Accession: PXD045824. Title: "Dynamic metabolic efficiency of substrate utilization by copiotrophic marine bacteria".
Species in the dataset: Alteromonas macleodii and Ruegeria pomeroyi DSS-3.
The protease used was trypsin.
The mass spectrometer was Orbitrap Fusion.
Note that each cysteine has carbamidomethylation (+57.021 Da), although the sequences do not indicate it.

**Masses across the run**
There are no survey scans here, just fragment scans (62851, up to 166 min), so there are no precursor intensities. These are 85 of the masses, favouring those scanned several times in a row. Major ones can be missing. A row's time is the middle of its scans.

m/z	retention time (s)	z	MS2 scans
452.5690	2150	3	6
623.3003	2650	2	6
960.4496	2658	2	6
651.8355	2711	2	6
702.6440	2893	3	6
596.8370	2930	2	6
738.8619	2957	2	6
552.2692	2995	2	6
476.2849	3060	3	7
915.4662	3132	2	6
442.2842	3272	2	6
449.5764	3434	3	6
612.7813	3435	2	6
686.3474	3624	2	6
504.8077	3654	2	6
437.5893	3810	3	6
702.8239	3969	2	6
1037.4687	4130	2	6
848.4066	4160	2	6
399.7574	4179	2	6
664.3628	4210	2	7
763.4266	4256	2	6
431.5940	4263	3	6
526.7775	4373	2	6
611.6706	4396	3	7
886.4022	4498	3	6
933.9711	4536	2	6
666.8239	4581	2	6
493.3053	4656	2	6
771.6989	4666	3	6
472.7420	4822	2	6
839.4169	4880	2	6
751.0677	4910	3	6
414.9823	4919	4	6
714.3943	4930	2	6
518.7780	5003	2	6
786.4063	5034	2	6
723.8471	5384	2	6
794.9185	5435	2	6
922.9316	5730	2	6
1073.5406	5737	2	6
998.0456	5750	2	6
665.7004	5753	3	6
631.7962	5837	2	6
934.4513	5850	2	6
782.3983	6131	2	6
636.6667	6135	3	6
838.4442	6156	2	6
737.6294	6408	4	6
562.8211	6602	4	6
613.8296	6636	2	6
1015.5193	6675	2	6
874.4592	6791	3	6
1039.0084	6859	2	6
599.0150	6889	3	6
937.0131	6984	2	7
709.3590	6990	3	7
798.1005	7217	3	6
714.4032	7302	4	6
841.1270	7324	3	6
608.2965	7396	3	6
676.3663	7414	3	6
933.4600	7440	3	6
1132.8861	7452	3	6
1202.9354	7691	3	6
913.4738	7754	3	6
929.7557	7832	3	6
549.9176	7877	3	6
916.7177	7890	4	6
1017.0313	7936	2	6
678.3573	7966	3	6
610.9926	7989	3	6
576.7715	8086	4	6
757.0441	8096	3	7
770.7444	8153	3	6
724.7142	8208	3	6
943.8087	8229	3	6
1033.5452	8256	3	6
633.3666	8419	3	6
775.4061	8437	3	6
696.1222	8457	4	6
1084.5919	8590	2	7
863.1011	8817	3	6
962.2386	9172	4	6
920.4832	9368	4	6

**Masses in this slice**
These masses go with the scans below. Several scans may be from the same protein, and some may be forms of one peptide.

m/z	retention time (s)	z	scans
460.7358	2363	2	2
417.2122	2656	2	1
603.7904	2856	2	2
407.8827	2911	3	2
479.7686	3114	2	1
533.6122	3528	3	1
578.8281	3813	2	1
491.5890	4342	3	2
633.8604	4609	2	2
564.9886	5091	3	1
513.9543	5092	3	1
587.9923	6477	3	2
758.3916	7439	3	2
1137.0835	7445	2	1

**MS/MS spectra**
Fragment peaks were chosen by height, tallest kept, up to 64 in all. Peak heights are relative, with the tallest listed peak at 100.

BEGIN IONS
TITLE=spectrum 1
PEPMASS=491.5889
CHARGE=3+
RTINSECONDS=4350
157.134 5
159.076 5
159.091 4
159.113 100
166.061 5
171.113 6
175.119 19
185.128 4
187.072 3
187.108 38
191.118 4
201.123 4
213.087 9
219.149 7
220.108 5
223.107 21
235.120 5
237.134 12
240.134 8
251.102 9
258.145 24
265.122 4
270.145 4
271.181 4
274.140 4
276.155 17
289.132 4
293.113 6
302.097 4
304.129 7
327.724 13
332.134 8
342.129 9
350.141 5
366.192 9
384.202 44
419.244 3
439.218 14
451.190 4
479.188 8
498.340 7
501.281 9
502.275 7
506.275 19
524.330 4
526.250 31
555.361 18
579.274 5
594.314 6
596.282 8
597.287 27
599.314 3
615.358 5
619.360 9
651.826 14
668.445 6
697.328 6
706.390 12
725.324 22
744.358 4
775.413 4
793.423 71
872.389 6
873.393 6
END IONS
Peak annotations: y(1) +R at 175.12 | y(4)^2 +PIR at 271.18 | y(5)^2 +I at 327.72 | y(8)^2 +MTD at 501.28 | y(10)^2 +AD at 594.31 | y(11)^2 +D at 651.83 | b(2) +AV at 171.11 | y(4)-NH3 at 524.33 | a(3) at 258.15
Ranking:
* AVDADMTDIPIRR (strong)
Protein: ABC transporter, permease protein (SPO1496, Q5LTB8)
Apparently also in the isolation window: FVHPDEFASYEK/3 at m/z 490.23, with y(2) at 276.16 | b(3) at 384.20 | y(3) at 439.22 | y(4) at 526.25 | b(5) at 596.28 | y(5) at 597.29 | b(6) at 725.32 | y(6) at 744.36 | b(7) at 872.39 | y(7) at 873.39

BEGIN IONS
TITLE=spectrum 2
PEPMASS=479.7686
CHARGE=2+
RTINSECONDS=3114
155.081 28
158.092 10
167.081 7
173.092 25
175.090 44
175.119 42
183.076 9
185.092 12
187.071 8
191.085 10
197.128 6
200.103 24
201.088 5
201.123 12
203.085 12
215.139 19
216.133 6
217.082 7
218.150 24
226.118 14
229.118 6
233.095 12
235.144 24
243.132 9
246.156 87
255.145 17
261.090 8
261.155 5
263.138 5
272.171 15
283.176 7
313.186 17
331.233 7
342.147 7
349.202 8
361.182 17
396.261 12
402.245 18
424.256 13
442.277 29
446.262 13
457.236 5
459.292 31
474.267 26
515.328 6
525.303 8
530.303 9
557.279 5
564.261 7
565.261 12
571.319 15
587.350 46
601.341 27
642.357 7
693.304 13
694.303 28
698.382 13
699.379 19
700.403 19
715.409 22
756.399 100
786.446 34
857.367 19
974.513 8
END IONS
Peak annotations: y(1) +R at 175.12 | y(2) +A at 246.16 | y(3) +D at 361.18 | y(4) +I at 474.27 | y(5) +L at 587.35 | y(6) +Q at 715.41 | y(7) +A at 786.45 | b(2) +AT at 173.09 | y(1)-NH3 at 158.09 | y(4)-NH3 at 457.24 | y(6)-NH3 at 698.38 | y(6)-H2O^2 at 349.20 | b(2)-H2O at 155.08 | b(3)-H2O at 226.12 | a(3) at 216.13 | internal AQL at 313.19
Ranking:
* ATAQLIDAR (very strong)
Protein: Adenylate/guanylate cyclase (SPO3650, Q5LMB3)
Apparently also in the isolation window: AMGGAEGLPR/2 at m/z 479.74, with b(2) at 203.09 | y(2) at 272.17 | y(4) at 442.28 | y(5) at 571.32 | y(6) at 642.36 | y(7) at 699.38 | y(8) at 756.40

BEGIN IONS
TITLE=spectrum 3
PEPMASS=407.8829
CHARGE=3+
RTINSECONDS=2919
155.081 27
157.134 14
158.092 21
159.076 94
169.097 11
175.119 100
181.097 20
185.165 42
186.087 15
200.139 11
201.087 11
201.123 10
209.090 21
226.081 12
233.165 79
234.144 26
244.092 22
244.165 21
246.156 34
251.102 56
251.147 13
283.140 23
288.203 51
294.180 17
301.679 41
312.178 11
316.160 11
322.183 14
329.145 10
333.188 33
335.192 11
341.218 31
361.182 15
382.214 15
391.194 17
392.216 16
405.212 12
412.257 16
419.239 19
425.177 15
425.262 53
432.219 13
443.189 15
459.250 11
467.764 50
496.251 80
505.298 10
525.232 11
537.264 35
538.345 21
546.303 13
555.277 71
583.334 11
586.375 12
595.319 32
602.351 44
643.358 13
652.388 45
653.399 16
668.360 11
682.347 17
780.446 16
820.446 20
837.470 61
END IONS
Peak annotations: y(1) +R at 175.12 | y(2) +L at 288.20 | y(3) +H at 425.26 | y(4) +L at 538.35 | y(5) +N at 652.39 | y(6) +Q at 780.45 | y(7) +G at 837.47 | y(7)^2 at 419.24 | y(8)^2 +P at 467.76 | y(8)^3 at 312.18 | b(2) +SA at 159.08 | y(1)-NH3 at 158.09 | y(6)-NH3^2 at 382.21 | y(7)-NH3 at 820.45 | y(8)-NH3^2 at 459.25 | internal PGQ at 283.14
Ranking:
* SAEPGQNLHLR (very strong)
Protein: Methyltransferase (SPO0167, Q5LWW8)

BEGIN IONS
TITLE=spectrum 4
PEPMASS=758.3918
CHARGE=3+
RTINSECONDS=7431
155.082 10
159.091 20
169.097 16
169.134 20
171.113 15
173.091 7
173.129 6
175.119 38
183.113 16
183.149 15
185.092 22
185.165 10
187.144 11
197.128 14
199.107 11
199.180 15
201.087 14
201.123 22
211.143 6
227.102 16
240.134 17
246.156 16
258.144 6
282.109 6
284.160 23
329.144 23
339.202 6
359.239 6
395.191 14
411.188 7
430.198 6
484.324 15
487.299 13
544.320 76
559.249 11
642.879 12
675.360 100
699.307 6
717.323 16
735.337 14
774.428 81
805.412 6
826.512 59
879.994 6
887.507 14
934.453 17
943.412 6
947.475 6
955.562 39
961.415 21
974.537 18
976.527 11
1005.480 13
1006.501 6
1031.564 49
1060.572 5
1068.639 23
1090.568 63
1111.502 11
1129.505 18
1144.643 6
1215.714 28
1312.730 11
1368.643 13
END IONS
Peak annotations: y(1) +R at 175.12 | y(2) +A at 246.16 | y(3) +L at 359.24 | y(4) +Q at 487.30 | y(5) +G at 544.32 | y(6) +M at 675.36 | y(7) +V at 774.43 | y(8) +L at 887.51 | y(9) +S at 974.54 | y(10) +G at 1031.56 | y(11) +L at 1144.64 | y(13) +PA at 1312.73 | b(4) at 329.14 | b(5) +T at 430.20 | b(8) +FGT at 735.34 | b(10) +PE at 961.42 | b(12) +PA at 1129.51 | b(6)-H2O at 559.25 | b(8)-H2O at 717.32 | b(10)-H2O at 943.41 | b(12)-H2O at 1111.50 | b(15)-H2O at 1368.64 | internal PA at 169.10 | internal LG at 171.11 | internal SL-CO at 173.13 | internal SL-H2O at 183.11 | internal SP at 185.09 | internal PT at 199.11 | internal SL at 201.12 | internal PE at 227.10 | internal LGS-H2O at 240.13 | internal LGS at 258.14 | internal PALG at 339.20 | internal PEPA at 395.19
Ranking:
* SGSPTFGTPEPALGSLVMGQLAR (very strong)
Protein: Methyltransferase (SPO0167, Q5LWW8)

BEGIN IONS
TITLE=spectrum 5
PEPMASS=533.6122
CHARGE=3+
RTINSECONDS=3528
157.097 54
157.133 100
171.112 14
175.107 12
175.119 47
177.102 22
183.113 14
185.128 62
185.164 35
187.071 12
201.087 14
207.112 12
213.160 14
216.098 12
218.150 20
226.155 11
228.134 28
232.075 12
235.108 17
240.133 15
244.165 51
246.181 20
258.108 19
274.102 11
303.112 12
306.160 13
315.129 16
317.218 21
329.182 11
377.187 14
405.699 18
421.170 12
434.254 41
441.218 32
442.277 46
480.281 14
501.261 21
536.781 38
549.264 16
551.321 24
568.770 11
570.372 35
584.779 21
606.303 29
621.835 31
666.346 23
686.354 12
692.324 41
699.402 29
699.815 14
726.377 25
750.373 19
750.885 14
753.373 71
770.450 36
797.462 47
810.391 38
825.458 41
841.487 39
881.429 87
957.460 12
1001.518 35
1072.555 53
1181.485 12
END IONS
Peak annotations: y(1) +R at 175.12 | y(4) +PAV at 442.28 | y(5) +K at 570.37 | y(7) +AE at 770.45 | y(8) +A at 841.49 | y(9) +C at 1001.52 | y(9)^2 at 501.26 | y(10) +A at 1072.56 | y(10)^2 at 536.78 | y(12)^2 +GI at 621.84 | y(13)^2 +E at 686.35 | b(2) +VG at 157.10 | b(3) +A at 228.13 | internal GAE at 258.11 | internal ACA at 303.11 | internal GAEG at 315.13 | internal AEK at 329.18
Ranking:
* VGAEGIACAAEKPAVR (strong)
Protein: Adenylate/guanylate cyclase (SPO3650, Q5LMB3)

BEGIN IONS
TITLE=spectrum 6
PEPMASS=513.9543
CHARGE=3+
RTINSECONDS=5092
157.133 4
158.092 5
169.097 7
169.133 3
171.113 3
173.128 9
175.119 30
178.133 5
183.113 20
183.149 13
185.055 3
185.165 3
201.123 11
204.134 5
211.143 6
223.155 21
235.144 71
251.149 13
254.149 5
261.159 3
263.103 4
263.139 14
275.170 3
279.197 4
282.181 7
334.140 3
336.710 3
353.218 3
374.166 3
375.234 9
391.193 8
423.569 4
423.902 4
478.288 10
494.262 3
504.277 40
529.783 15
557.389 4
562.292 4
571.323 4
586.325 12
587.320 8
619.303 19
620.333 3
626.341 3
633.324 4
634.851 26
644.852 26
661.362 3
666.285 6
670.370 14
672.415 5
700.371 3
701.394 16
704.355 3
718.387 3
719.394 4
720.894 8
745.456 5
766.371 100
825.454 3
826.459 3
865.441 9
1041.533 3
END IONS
Peak annotations: y(1) +R at 175.12 | y(3) +LS at 375.23 | y(5) +PD at 587.32 | y(8)^2 +IVR at 478.29 | y(10)^2 +AD at 571.32 | y(11)^2 +F at 644.85 | y(12)^2 +L at 701.39 | b(2) +HL at 251.15 | y(1)-NH3 at 158.09 | y(7)-NH3 at 825.45 | a(2) at 223.16 | internal FAD at 334.14 | y(7)-NH3 isotope at 826.46
Ranking:
* HLFADIVRPDLSR with an M+1 precursor (very strong)
Protein: Adenylate/guanylate cyclase (SPO3650, Q5LMB3)

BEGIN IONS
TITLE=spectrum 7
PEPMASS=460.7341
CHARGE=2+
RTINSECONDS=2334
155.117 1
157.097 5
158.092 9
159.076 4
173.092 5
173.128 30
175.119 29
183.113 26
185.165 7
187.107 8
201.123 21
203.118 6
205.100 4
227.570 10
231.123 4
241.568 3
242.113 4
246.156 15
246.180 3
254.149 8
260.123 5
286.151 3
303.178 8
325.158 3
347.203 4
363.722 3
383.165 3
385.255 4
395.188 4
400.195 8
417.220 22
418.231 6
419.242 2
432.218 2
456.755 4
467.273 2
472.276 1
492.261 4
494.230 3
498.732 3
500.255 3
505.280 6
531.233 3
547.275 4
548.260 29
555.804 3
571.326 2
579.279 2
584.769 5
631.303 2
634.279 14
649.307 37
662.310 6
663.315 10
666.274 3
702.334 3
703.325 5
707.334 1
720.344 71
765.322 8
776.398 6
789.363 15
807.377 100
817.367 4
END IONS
Peak annotations: y(1) +R at 175.12 | y(2) +A at 246.16 | y(3) +G at 303.18 | y(4) +N at 417.22 | y(5) +M at 548.26 | y(6) +T at 649.31 | y(6)^2 at 325.16 | y(7) +A at 720.34 | y(8) +S at 807.38 | b(2) +IS at 201.12 | y(1)-NH3 at 158.09 | y(3)-NH3 at 286.15 | y(4)-NH3 at 400.20 | y(5)-NH3 at 531.23 | y(6)-H2O at 631.30 | y(7)-H2O at 702.33 | y(7)-NH3 at 703.33 | y(8)-H2O at 789.36 | y(8)-H2O^2 at 395.19 | b(2)-H2O at 183.11 | b(3)-H2O at 254.15 | a(2) at 173.13 | internal SA at 159.08 | internal AT at 173.09 | internal SAT-H2O at 242.11 | internal SAT at 260.12
Ranking:
* ISATMNGAR (very strong)
Protein: ABC transporter, permease protein (SPO1496, Q5LTB8)

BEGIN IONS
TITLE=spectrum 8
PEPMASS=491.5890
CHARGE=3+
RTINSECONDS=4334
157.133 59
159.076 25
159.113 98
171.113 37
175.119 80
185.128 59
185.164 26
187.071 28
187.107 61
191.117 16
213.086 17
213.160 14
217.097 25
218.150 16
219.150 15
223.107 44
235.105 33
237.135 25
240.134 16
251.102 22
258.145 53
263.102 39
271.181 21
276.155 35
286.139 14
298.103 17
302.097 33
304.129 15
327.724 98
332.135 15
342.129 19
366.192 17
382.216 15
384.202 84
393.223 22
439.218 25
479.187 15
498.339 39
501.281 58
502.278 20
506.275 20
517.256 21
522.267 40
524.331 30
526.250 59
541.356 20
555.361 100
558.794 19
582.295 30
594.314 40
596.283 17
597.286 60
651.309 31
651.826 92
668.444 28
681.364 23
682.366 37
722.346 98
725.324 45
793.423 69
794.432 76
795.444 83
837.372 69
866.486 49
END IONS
The same precursor as scan 1 and at about the same time. Shared peaks include scan 1's b(2), y(1), y(4)^2, y(5)^2, y(8)^2, y(10)^2 and y(11)^2.
Peak annotations: y(1) +R at 175.12 | y(4) +PIR at 541.36 | y(4)^2 at 271.18 | y(5)^2 +I at 327.72 | y(8)^2 +MTD at 501.28 | y(9)^2 +D at 558.79 | y(10)^2 +A at 594.31 | y(11)^2 +D at 651.83 | b(2) +AV at 171.11 | b(3) +D at 286.14 | y(4)-NH3 at 524.33 | a(3) at 258.15 | internal DAD at 302.10
Ranking:
* AVDADMTDIPIRR (very strong)
Protein: ABC transporter, permease protein (SPO1496, Q5LTB8)
Apparently also in the isolation window: FVHPDEFASYEK/3 at m/z 490.23, with y(2) at 276.16 | b(3) at 384.20 | y(3) at 439.22 | y(4) at 526.25 | b(5) at 596.28 | y(5) at 597.29 | b(6) at 725.32

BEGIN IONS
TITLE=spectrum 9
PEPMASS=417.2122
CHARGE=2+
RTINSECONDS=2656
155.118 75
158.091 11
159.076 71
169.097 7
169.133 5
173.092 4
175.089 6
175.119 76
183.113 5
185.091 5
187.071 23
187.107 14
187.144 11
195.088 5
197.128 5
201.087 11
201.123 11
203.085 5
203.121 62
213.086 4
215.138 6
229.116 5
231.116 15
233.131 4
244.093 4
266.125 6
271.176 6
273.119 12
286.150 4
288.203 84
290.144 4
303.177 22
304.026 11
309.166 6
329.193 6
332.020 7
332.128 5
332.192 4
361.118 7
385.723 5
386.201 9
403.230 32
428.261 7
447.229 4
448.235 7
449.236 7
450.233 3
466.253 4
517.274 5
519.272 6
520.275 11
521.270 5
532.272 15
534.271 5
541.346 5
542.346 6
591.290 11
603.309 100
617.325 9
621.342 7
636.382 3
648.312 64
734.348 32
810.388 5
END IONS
Peak annotations: y(1) +R at 175.12 | y(2) +D at 290.14 | y(3) +L at 403.23 | y(4) +E at 532.27 | y(5) +A at 603.31 | y(6) +M at 734.35 | b(2) +VM at 231.12 | y(1)-NH3 at 158.09 | y(2)-NH3 at 273.12 | y(3)-NH3 at 386.20 | a(2) at 203.12 | internal MAE at 332.13
Ranking:
* VMAELDR (moderate)
* VMAEIDR (very weak)
Protein: ABC transporter, permease protein (SPO1496, Q5LTB8)

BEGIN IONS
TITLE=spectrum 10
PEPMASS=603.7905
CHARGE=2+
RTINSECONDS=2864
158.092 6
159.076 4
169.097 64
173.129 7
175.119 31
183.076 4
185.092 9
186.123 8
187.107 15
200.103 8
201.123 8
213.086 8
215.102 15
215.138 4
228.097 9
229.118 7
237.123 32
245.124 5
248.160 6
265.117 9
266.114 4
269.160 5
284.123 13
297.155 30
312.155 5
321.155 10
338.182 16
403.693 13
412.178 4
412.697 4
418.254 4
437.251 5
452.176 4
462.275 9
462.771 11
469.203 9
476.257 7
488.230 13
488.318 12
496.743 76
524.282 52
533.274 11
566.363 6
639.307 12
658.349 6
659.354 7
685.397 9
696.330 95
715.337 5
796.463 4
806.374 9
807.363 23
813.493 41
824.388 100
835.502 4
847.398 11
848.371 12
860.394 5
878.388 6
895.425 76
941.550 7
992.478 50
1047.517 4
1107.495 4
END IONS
Peak annotations: y(1) +R at 175.12 | y(2) +Y at 338.18 | y(3) +V at 437.25 | y(4) +S at 524.28 | y(5) +D at 639.31 | y(6) +G at 696.33 | y(7) +Q at 824.39 | y(7)^2 at 412.70 | y(8) +A at 895.43 | y(9) +P at 992.48 | y(9)^2 at 496.74 | y(10) +D at 1107.50 | b(2) +VD at 215.10 | b(3) +P at 312.16 | y(1)-NH3 at 158.09 | y(2)-NH3 at 321.16 | y(7)-H2O at 806.37 | y(7)-NH3 at 807.36 | y(7)-H2O^2 at 403.69 | y(9)-NH3^2 at 488.23 | a(2) at 187.11 | internal PA at 169.10 | internal DP-CO at 185.09 | internal AQ at 200.10 | internal DP at 213.09 | internal DPA at 284.12 | internal PAQ at 297.16 | internal PAQGD at 469.20
Ranking:
* VDPAQGDSVYR (very strong)
Protein: ABC transporter, permease protein (SPO1496, Q5LTB8)

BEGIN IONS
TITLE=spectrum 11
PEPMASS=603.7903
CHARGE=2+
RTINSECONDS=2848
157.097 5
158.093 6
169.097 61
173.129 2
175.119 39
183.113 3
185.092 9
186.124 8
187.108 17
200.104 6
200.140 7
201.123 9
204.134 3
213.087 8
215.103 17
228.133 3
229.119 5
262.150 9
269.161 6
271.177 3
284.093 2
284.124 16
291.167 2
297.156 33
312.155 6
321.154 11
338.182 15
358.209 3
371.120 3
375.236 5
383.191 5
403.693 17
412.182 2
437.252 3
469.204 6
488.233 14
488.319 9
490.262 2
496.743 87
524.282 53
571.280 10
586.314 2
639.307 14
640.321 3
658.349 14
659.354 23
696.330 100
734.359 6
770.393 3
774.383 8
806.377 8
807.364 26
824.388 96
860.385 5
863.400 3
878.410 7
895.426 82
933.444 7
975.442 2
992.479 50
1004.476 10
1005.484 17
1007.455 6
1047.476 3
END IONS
Same precursor as scan 10 and at about the same time. The peaks in common include scan 10's y(3), y(4), y(5), y(6), y(7), y(8), y(9) and y(9)^2.
Peak annotations: y(1) +R at 175.12 | y(2) +Y at 338.18 | y(3) +V at 437.25 | y(4) +S at 524.28 | y(5) +D at 639.31 | y(6) +G at 696.33 | y(7) +Q at 824.39 | y(8) +A at 895.43 | y(9) +P at 992.48 | y(9)^2 at 496.74 | b(2) +VD at 215.10 | b(3) +P at 312.16 | b(4) +A at 383.19 | y(1)-NH3 at 158.09 | y(2)-NH3 at 321.15 | y(7)-H2O at 806.38 | y(7)-NH3 at 807.36 | y(7)-H2O^2 at 403.69 | y(9)-NH3^2 at 488.23 | a(2) at 187.11 | internal PA at 169.10 | internal DP-CO at 185.09 | internal AQ at 200.10 | internal DP at 213.09 | internal DPA at 284.12 | internal PAQ at 297.16 | internal DPAQ at 412.18 | internal PAQGD at 469.20
Ranking:
* VDPAQGDSVYR (very strong)
Protein: ABC transporter, permease protein (SPO1496, Q5LTB8)

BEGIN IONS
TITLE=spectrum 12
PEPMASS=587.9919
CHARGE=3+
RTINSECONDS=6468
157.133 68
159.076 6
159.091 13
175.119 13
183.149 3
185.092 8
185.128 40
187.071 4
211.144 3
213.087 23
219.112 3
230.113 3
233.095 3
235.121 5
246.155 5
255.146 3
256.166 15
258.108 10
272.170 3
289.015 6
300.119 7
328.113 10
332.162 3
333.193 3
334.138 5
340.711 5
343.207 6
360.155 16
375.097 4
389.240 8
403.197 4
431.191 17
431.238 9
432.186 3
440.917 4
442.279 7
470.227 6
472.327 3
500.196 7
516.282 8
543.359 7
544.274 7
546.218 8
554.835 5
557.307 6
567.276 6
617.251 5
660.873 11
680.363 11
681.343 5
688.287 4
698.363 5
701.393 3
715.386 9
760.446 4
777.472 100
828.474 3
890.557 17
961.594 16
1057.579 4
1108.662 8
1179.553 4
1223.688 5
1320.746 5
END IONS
Peak annotations: y(1) +R at 175.12 | y(2) +A at 246.16 | y(4) +LL at 472.33 | y(5) +A at 543.36 | y(6)^2 +H at 340.71 | y(7) +P at 777.47 | y(7)^2 at 389.24 | y(8) +L at 890.56 | y(9) +A at 961.59 | y(10) +F at 1108.66 | y(10)^2 at 554.84 | y(11) +D at 1223.69 | y(12) +P at 1320.75 | y(12)^2 at 660.87 | b(2) +AI at 185.13 | b(3) +A at 256.17 | y(7)-NH3 at 760.45 | a(2) at 157.13 | internal AD-CO at 159.08 | internal LP-CO at 183.15 | internal DP-CO at 185.09 | internal AD at 187.07 | internal LP at 211.14 | internal DP at 213.09 | internal FA at 219.11 | internal AAD at 258.11 | internal DPD at 328.11 | internal DFA at 334.14 | internal PDF at 360.16 | internal PDFA at 431.19 | internal PDFAL at 544.27
Ranking:
* AIAADPDFALPHALLAR (very strong)
Protein: Adenylate/guanylate cyclase (SPO3650, Q5LMB3)

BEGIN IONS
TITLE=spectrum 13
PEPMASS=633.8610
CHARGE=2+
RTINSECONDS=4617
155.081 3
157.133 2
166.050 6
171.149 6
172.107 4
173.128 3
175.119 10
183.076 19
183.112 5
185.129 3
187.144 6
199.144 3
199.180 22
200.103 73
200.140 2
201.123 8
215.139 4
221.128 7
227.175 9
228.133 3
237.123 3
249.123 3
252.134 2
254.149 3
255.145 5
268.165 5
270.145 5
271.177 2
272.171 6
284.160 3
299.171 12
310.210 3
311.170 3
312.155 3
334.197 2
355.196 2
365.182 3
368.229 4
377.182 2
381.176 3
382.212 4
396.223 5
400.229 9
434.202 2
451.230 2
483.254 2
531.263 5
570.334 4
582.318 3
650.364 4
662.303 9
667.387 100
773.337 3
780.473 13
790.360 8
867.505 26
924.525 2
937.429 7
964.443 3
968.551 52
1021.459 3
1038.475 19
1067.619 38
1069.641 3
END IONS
Peak annotations: y(1) +R at 175.12 | y(2) +P at 272.17 | y(4) +GA at 400.23 | y(6) +GL at 570.33 | y(7) +P at 667.39 | y(7)^2 at 334.20 | y(8) +L at 780.47 | y(10) +TS at 968.55 | y(11) +V at 1067.62 | b(2) +AQ at 200.10 | b(3) +V at 299.17 | y(2)-NH3 at 255.15 | y(7)-NH3 at 650.36 | b(2)-NH3 at 183.08 | b(4)-H2O at 382.21 | b(6)-H2O at 582.32 | a(2) at 172.11 | a(3) at 271.18 | internal PG at 155.08 | internal VT-CO at 173.13 | internal VT-H2O at 183.11 | internal QV-CO at 200.14 | internal VT at 201.12 | internal QV at 228.13 | internal LPG at 268.17 | internal SLPG at 355.20 | internal PGLGA at 396.22
Ranking:
* AQVTSLPGLGAPR (very strong)
Protein: ABC transporter, permease protein (SPO1496, Q5LTB8)
Apparently also in the isolation window: IITFQMNQNR/2 at m/z 632.83, with b(2) at 227.18 | y(4) at 531.26 | y(5) at 662.30 | y(6) at 790.36 | y(7) at 937.43 | y(8) at 1038.48

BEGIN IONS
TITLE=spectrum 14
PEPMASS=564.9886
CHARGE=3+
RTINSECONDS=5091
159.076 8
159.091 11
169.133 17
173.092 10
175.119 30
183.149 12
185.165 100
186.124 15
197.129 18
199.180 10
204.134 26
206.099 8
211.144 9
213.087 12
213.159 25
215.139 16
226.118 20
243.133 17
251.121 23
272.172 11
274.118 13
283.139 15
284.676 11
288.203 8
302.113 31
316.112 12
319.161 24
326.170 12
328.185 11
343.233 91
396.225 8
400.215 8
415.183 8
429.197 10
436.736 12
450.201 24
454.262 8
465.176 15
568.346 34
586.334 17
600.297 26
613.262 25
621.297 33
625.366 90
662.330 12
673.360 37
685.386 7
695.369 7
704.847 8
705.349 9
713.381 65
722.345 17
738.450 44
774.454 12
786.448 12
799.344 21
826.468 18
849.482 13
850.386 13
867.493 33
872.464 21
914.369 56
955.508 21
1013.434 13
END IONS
Peak annotations: y(3) +PVK at 343.23 | y(5) +PQ at 568.35 | y(5)^2 at 284.68 | y(6) +G at 625.37 | y(7) +L at 738.45 | y(8) +E at 867.49 | b(2) +GK at 186.12 | b(4) +VD at 400.22 | b(6) +AE at 600.30 | b(7) +L at 713.38 | b(8) +I at 826.47 | b(9) +E at 955.51 | y(4)-NH3 at 454.26 | y(8)-H2O at 849.48 | b(7)-H2O at 695.37 | a(7) at 685.39 | internal GPQ at 283.14 | internal DAE at 316.11 | internal LGPQ at 396.23 | internal VDAE at 415.18 | internal DAEL at 429.20
Ranking:
* GKVDAELIELGPQPVK (very strong)
Protein: Adenylate/guanylate cyclase (SPO3650, Q5LMB3)
Apparently also in the isolation window: IVDWYMDGK/2 at m/z 563.77, with y(2) at 204.13 | b(2) at 213.16 | y(3) at 319.16 | b(3) at 328.19 | y(4) at 450.20 | y(5) at 613.26 | y(6) at 799.34 | y(7) at 914.37 | y(8) at 1013.43

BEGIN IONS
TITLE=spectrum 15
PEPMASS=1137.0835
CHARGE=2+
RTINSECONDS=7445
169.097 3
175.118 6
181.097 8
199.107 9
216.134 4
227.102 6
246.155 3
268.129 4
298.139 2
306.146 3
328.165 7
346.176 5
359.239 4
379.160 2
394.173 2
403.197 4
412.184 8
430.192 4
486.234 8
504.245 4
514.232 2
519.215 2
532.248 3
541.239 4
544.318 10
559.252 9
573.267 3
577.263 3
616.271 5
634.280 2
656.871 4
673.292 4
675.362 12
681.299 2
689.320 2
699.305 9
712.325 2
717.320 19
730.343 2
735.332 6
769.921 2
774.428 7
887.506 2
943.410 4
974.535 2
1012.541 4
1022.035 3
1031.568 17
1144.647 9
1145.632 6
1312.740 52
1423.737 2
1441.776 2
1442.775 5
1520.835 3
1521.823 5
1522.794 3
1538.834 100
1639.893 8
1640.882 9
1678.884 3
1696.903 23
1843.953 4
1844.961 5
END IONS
The same neutral mass as scan 4, at another charge and at about the same time. The peaks in common include scan 4's y(5), y(6), y(7), y(8), y(9), y(10), y(11) and y(13).
Peak annotations: y(1) +R at 175.12 | y(2) +A at 246.16 | y(3) +L at 359.24 | y(5) +GQ at 544.32 | y(6) +M at 675.36 | y(7) +V at 774.43 | y(8) +L at 887.51 | y(9) +S at 974.54 | y(10) +G at 1031.57 | y(11) +L at 1144.65 | y(13) +PA at 1312.74 | y(13)^2 at 656.87 | y(14) +E at 1441.78 | y(15) +P at 1538.83 | y(15)^2 at 769.92 | y(16) +T at 1639.89 | y(17) +G at 1696.90 | y(18) +F at 1843.95 | b(5) at 430.19 | b(6) +F at 577.26 | b(7) +G at 634.28 | b(8) +T at 735.33 | y(15)-H2O at 1520.84 | y(15)-NH3 at 1521.82 | y(17)-H2O at 1678.88 | y(20)-H2O^2 at 1012.54 | b(5)-H2O at 412.18 | b(6)-H2O at 559.25 | b(7)-H2O at 616.27 | b(8)-H2O at 717.32 | b(10)-H2O at 943.41 | internal PA at 169.10 | internal PT-H2O at 181.10 | internal PT at 199.11 | internal PE at 227.10 | internal EPA at 298.14 | internal TFG at 306.15 | internal PTF-H2O at 328.17 | internal PTF at 346.18 | internal PTFG at 403.20 | internal PTFGT at 504.25 | y(16) isotope at 1640.88 | y(18) isotope at 1844.96
Ranking:
* SGSPTFGTPEPALGSLVMGQLAR (very strong)
Protein: Methyltransferase (SPO0167, Q5LWW8)

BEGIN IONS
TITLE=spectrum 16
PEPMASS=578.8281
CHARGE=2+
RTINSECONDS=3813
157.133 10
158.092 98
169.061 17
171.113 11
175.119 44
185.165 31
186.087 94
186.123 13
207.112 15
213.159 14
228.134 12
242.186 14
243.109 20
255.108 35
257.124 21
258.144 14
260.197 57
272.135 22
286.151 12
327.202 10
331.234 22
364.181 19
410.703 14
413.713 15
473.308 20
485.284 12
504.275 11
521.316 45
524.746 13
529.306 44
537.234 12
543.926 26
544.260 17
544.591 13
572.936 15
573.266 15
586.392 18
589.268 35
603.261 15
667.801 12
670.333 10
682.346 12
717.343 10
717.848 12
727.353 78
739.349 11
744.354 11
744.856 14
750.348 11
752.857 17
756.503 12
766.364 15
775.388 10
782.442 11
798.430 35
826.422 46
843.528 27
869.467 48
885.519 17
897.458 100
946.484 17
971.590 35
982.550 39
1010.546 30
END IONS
Peak annotations: y(2) +LK at 260.20 | y(3) +A at 331.23 | y(9) at 885.52 | y(10)^2 +R at 521.32 | b(2) +DR at 272.14 | b(6) at 670.33 | b(7) +G at 727.35 | b(7)^2 at 364.18 | b(8) +V at 826.42 | b(8)^2 at 413.71 | b(9) +A at 897.46 | b(10) +L at 1010.55 | y(2)-H2O at 242.19 | b(2)-NH3 at 255.11 | a(8) at 798.43 | a(9) at 869.47 | a(10) at 982.55 | internal VAG at 228.13 | internal VAGV at 327.20
Ranking:
* DRPMVAGVALK (very strong)
Protein: ABC transporter, permease protein (SPO1496, Q5LTB8)

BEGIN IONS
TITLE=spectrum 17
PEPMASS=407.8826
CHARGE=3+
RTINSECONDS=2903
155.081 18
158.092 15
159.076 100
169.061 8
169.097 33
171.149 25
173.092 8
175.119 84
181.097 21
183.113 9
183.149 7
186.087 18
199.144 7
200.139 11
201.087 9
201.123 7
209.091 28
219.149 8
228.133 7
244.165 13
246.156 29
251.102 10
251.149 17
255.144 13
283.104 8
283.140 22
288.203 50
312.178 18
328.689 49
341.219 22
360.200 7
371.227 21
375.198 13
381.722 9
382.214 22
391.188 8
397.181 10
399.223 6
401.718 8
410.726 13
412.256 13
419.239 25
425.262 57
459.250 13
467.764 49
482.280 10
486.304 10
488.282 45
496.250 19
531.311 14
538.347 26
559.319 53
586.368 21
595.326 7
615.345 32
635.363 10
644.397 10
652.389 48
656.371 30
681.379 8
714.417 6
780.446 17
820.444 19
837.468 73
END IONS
The same precursor as scan 3 and at about the same time. Recurring here: scan 3's y(3), y(4), y(5), y(6), y(7), y(7)^2, y(8)^2 and y(8)^3.
Peak annotations: y(1) +R at 175.12 | y(2) +L at 288.20 | y(3) +H at 425.26 | y(4) +L at 538.35 | y(5) +N at 652.39 | y(6) +Q at 780.45 | y(7) +G at 837.47 | y(7)^2 at 419.24 | y(8)^2 +P at 467.76 | y(8)^3 at 312.18 | b(2) +SA at 159.08 | y(1)-NH3 at 158.09 | y(5)-NH3 at 635.36 | y(6)-NH3^2 at 382.21 | y(7)-NH3 at 820.44 | y(7)-NH3^2 at 410.73 | y(8)-NH3^2 at 459.25 | internal PG at 155.08 | internal AE-CO at 173.09 | internal GQ at 186.09 | internal NL-CO at 200.14 | internal AE at 201.09 | internal NL at 228.13 | internal LH at 251.15 | internal PGQ at 283.14 | internal PGQN at 397.18
Ranking:
* SAEPGQNLHLR (very strong)
Protein: Methyltransferase (SPO0167, Q5LWW8)

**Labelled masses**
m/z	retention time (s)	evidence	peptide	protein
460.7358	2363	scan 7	ISATMNGAR	ABC transporter, permease protein (Q5LTB8)
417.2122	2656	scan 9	VMAELDR (I or L uncertain)	ABC transporter, permease protein (Q5LTB8)
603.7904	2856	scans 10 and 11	VDPAQGDSVYR	ABC transporter, permease protein (Q5LTB8)
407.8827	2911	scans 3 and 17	SAEPGQNLHLR	Methyltransferase (Q5LWW8)
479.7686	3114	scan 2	ATAQLIDAR	Adenylate/guanylate cyclase (Q5LMB3)
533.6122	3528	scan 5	VGAEGIACAAEKPAVR	Adenylate/guanylate cyclase (Q5LMB3)
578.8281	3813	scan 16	DRPMVAGVALK	ABC transporter, permease protein (Q5LTB8)
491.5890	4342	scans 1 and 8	AVDADMTDIPIRR	ABC transporter, permease protein (Q5LTB8)
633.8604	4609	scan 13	AQVTSLPGLGAPR	ABC transporter, permease protein (Q5LTB8)
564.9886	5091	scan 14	GKVDAELIELGPQPVK	Adenylate/guanylate cyclase (Q5LMB3)
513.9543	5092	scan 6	HLFADIVRPDLSR with an M+1 precursor	Adenylate/guanylate cyclase (Q5LMB3)
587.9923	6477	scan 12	AIAADPDFALPHALLAR	Adenylate/guanylate cyclase (Q5LMB3)
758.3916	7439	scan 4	SGSPTFGTPEPALGSLVMGQLAR	Methyltransferase (Q5LWW8)
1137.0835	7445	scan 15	SGSPTFGTPEPALGSLVMGQLAR	Methyltransferase (Q5LWW8)

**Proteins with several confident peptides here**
- Scans 1, 7, 8, 9, 10, 11, 13 and 16: 6 peptides of ABC transporter, permease protein (SPO1496, Q5LTB8). These scans cover residues 104-116, 154-162, 228-234, 531-543, 616-626 and 630-640 of its 787 residues.
- Scans 2, 5, 6, 12 and 14: 5 peptides of Adenylate/guanylate cyclase (SPO3650, Q5LMB3). These scans cover residues 33-45, 142-157, 168-183, 268-276 and 359-375 of its 590 residues.
- Scans 3, 4, 15 and 17: 2 peptides of Methyltransferase (SPO0167, Q5LWW8). These scans cover residues 22-32 and 323-345 of its 522 residues.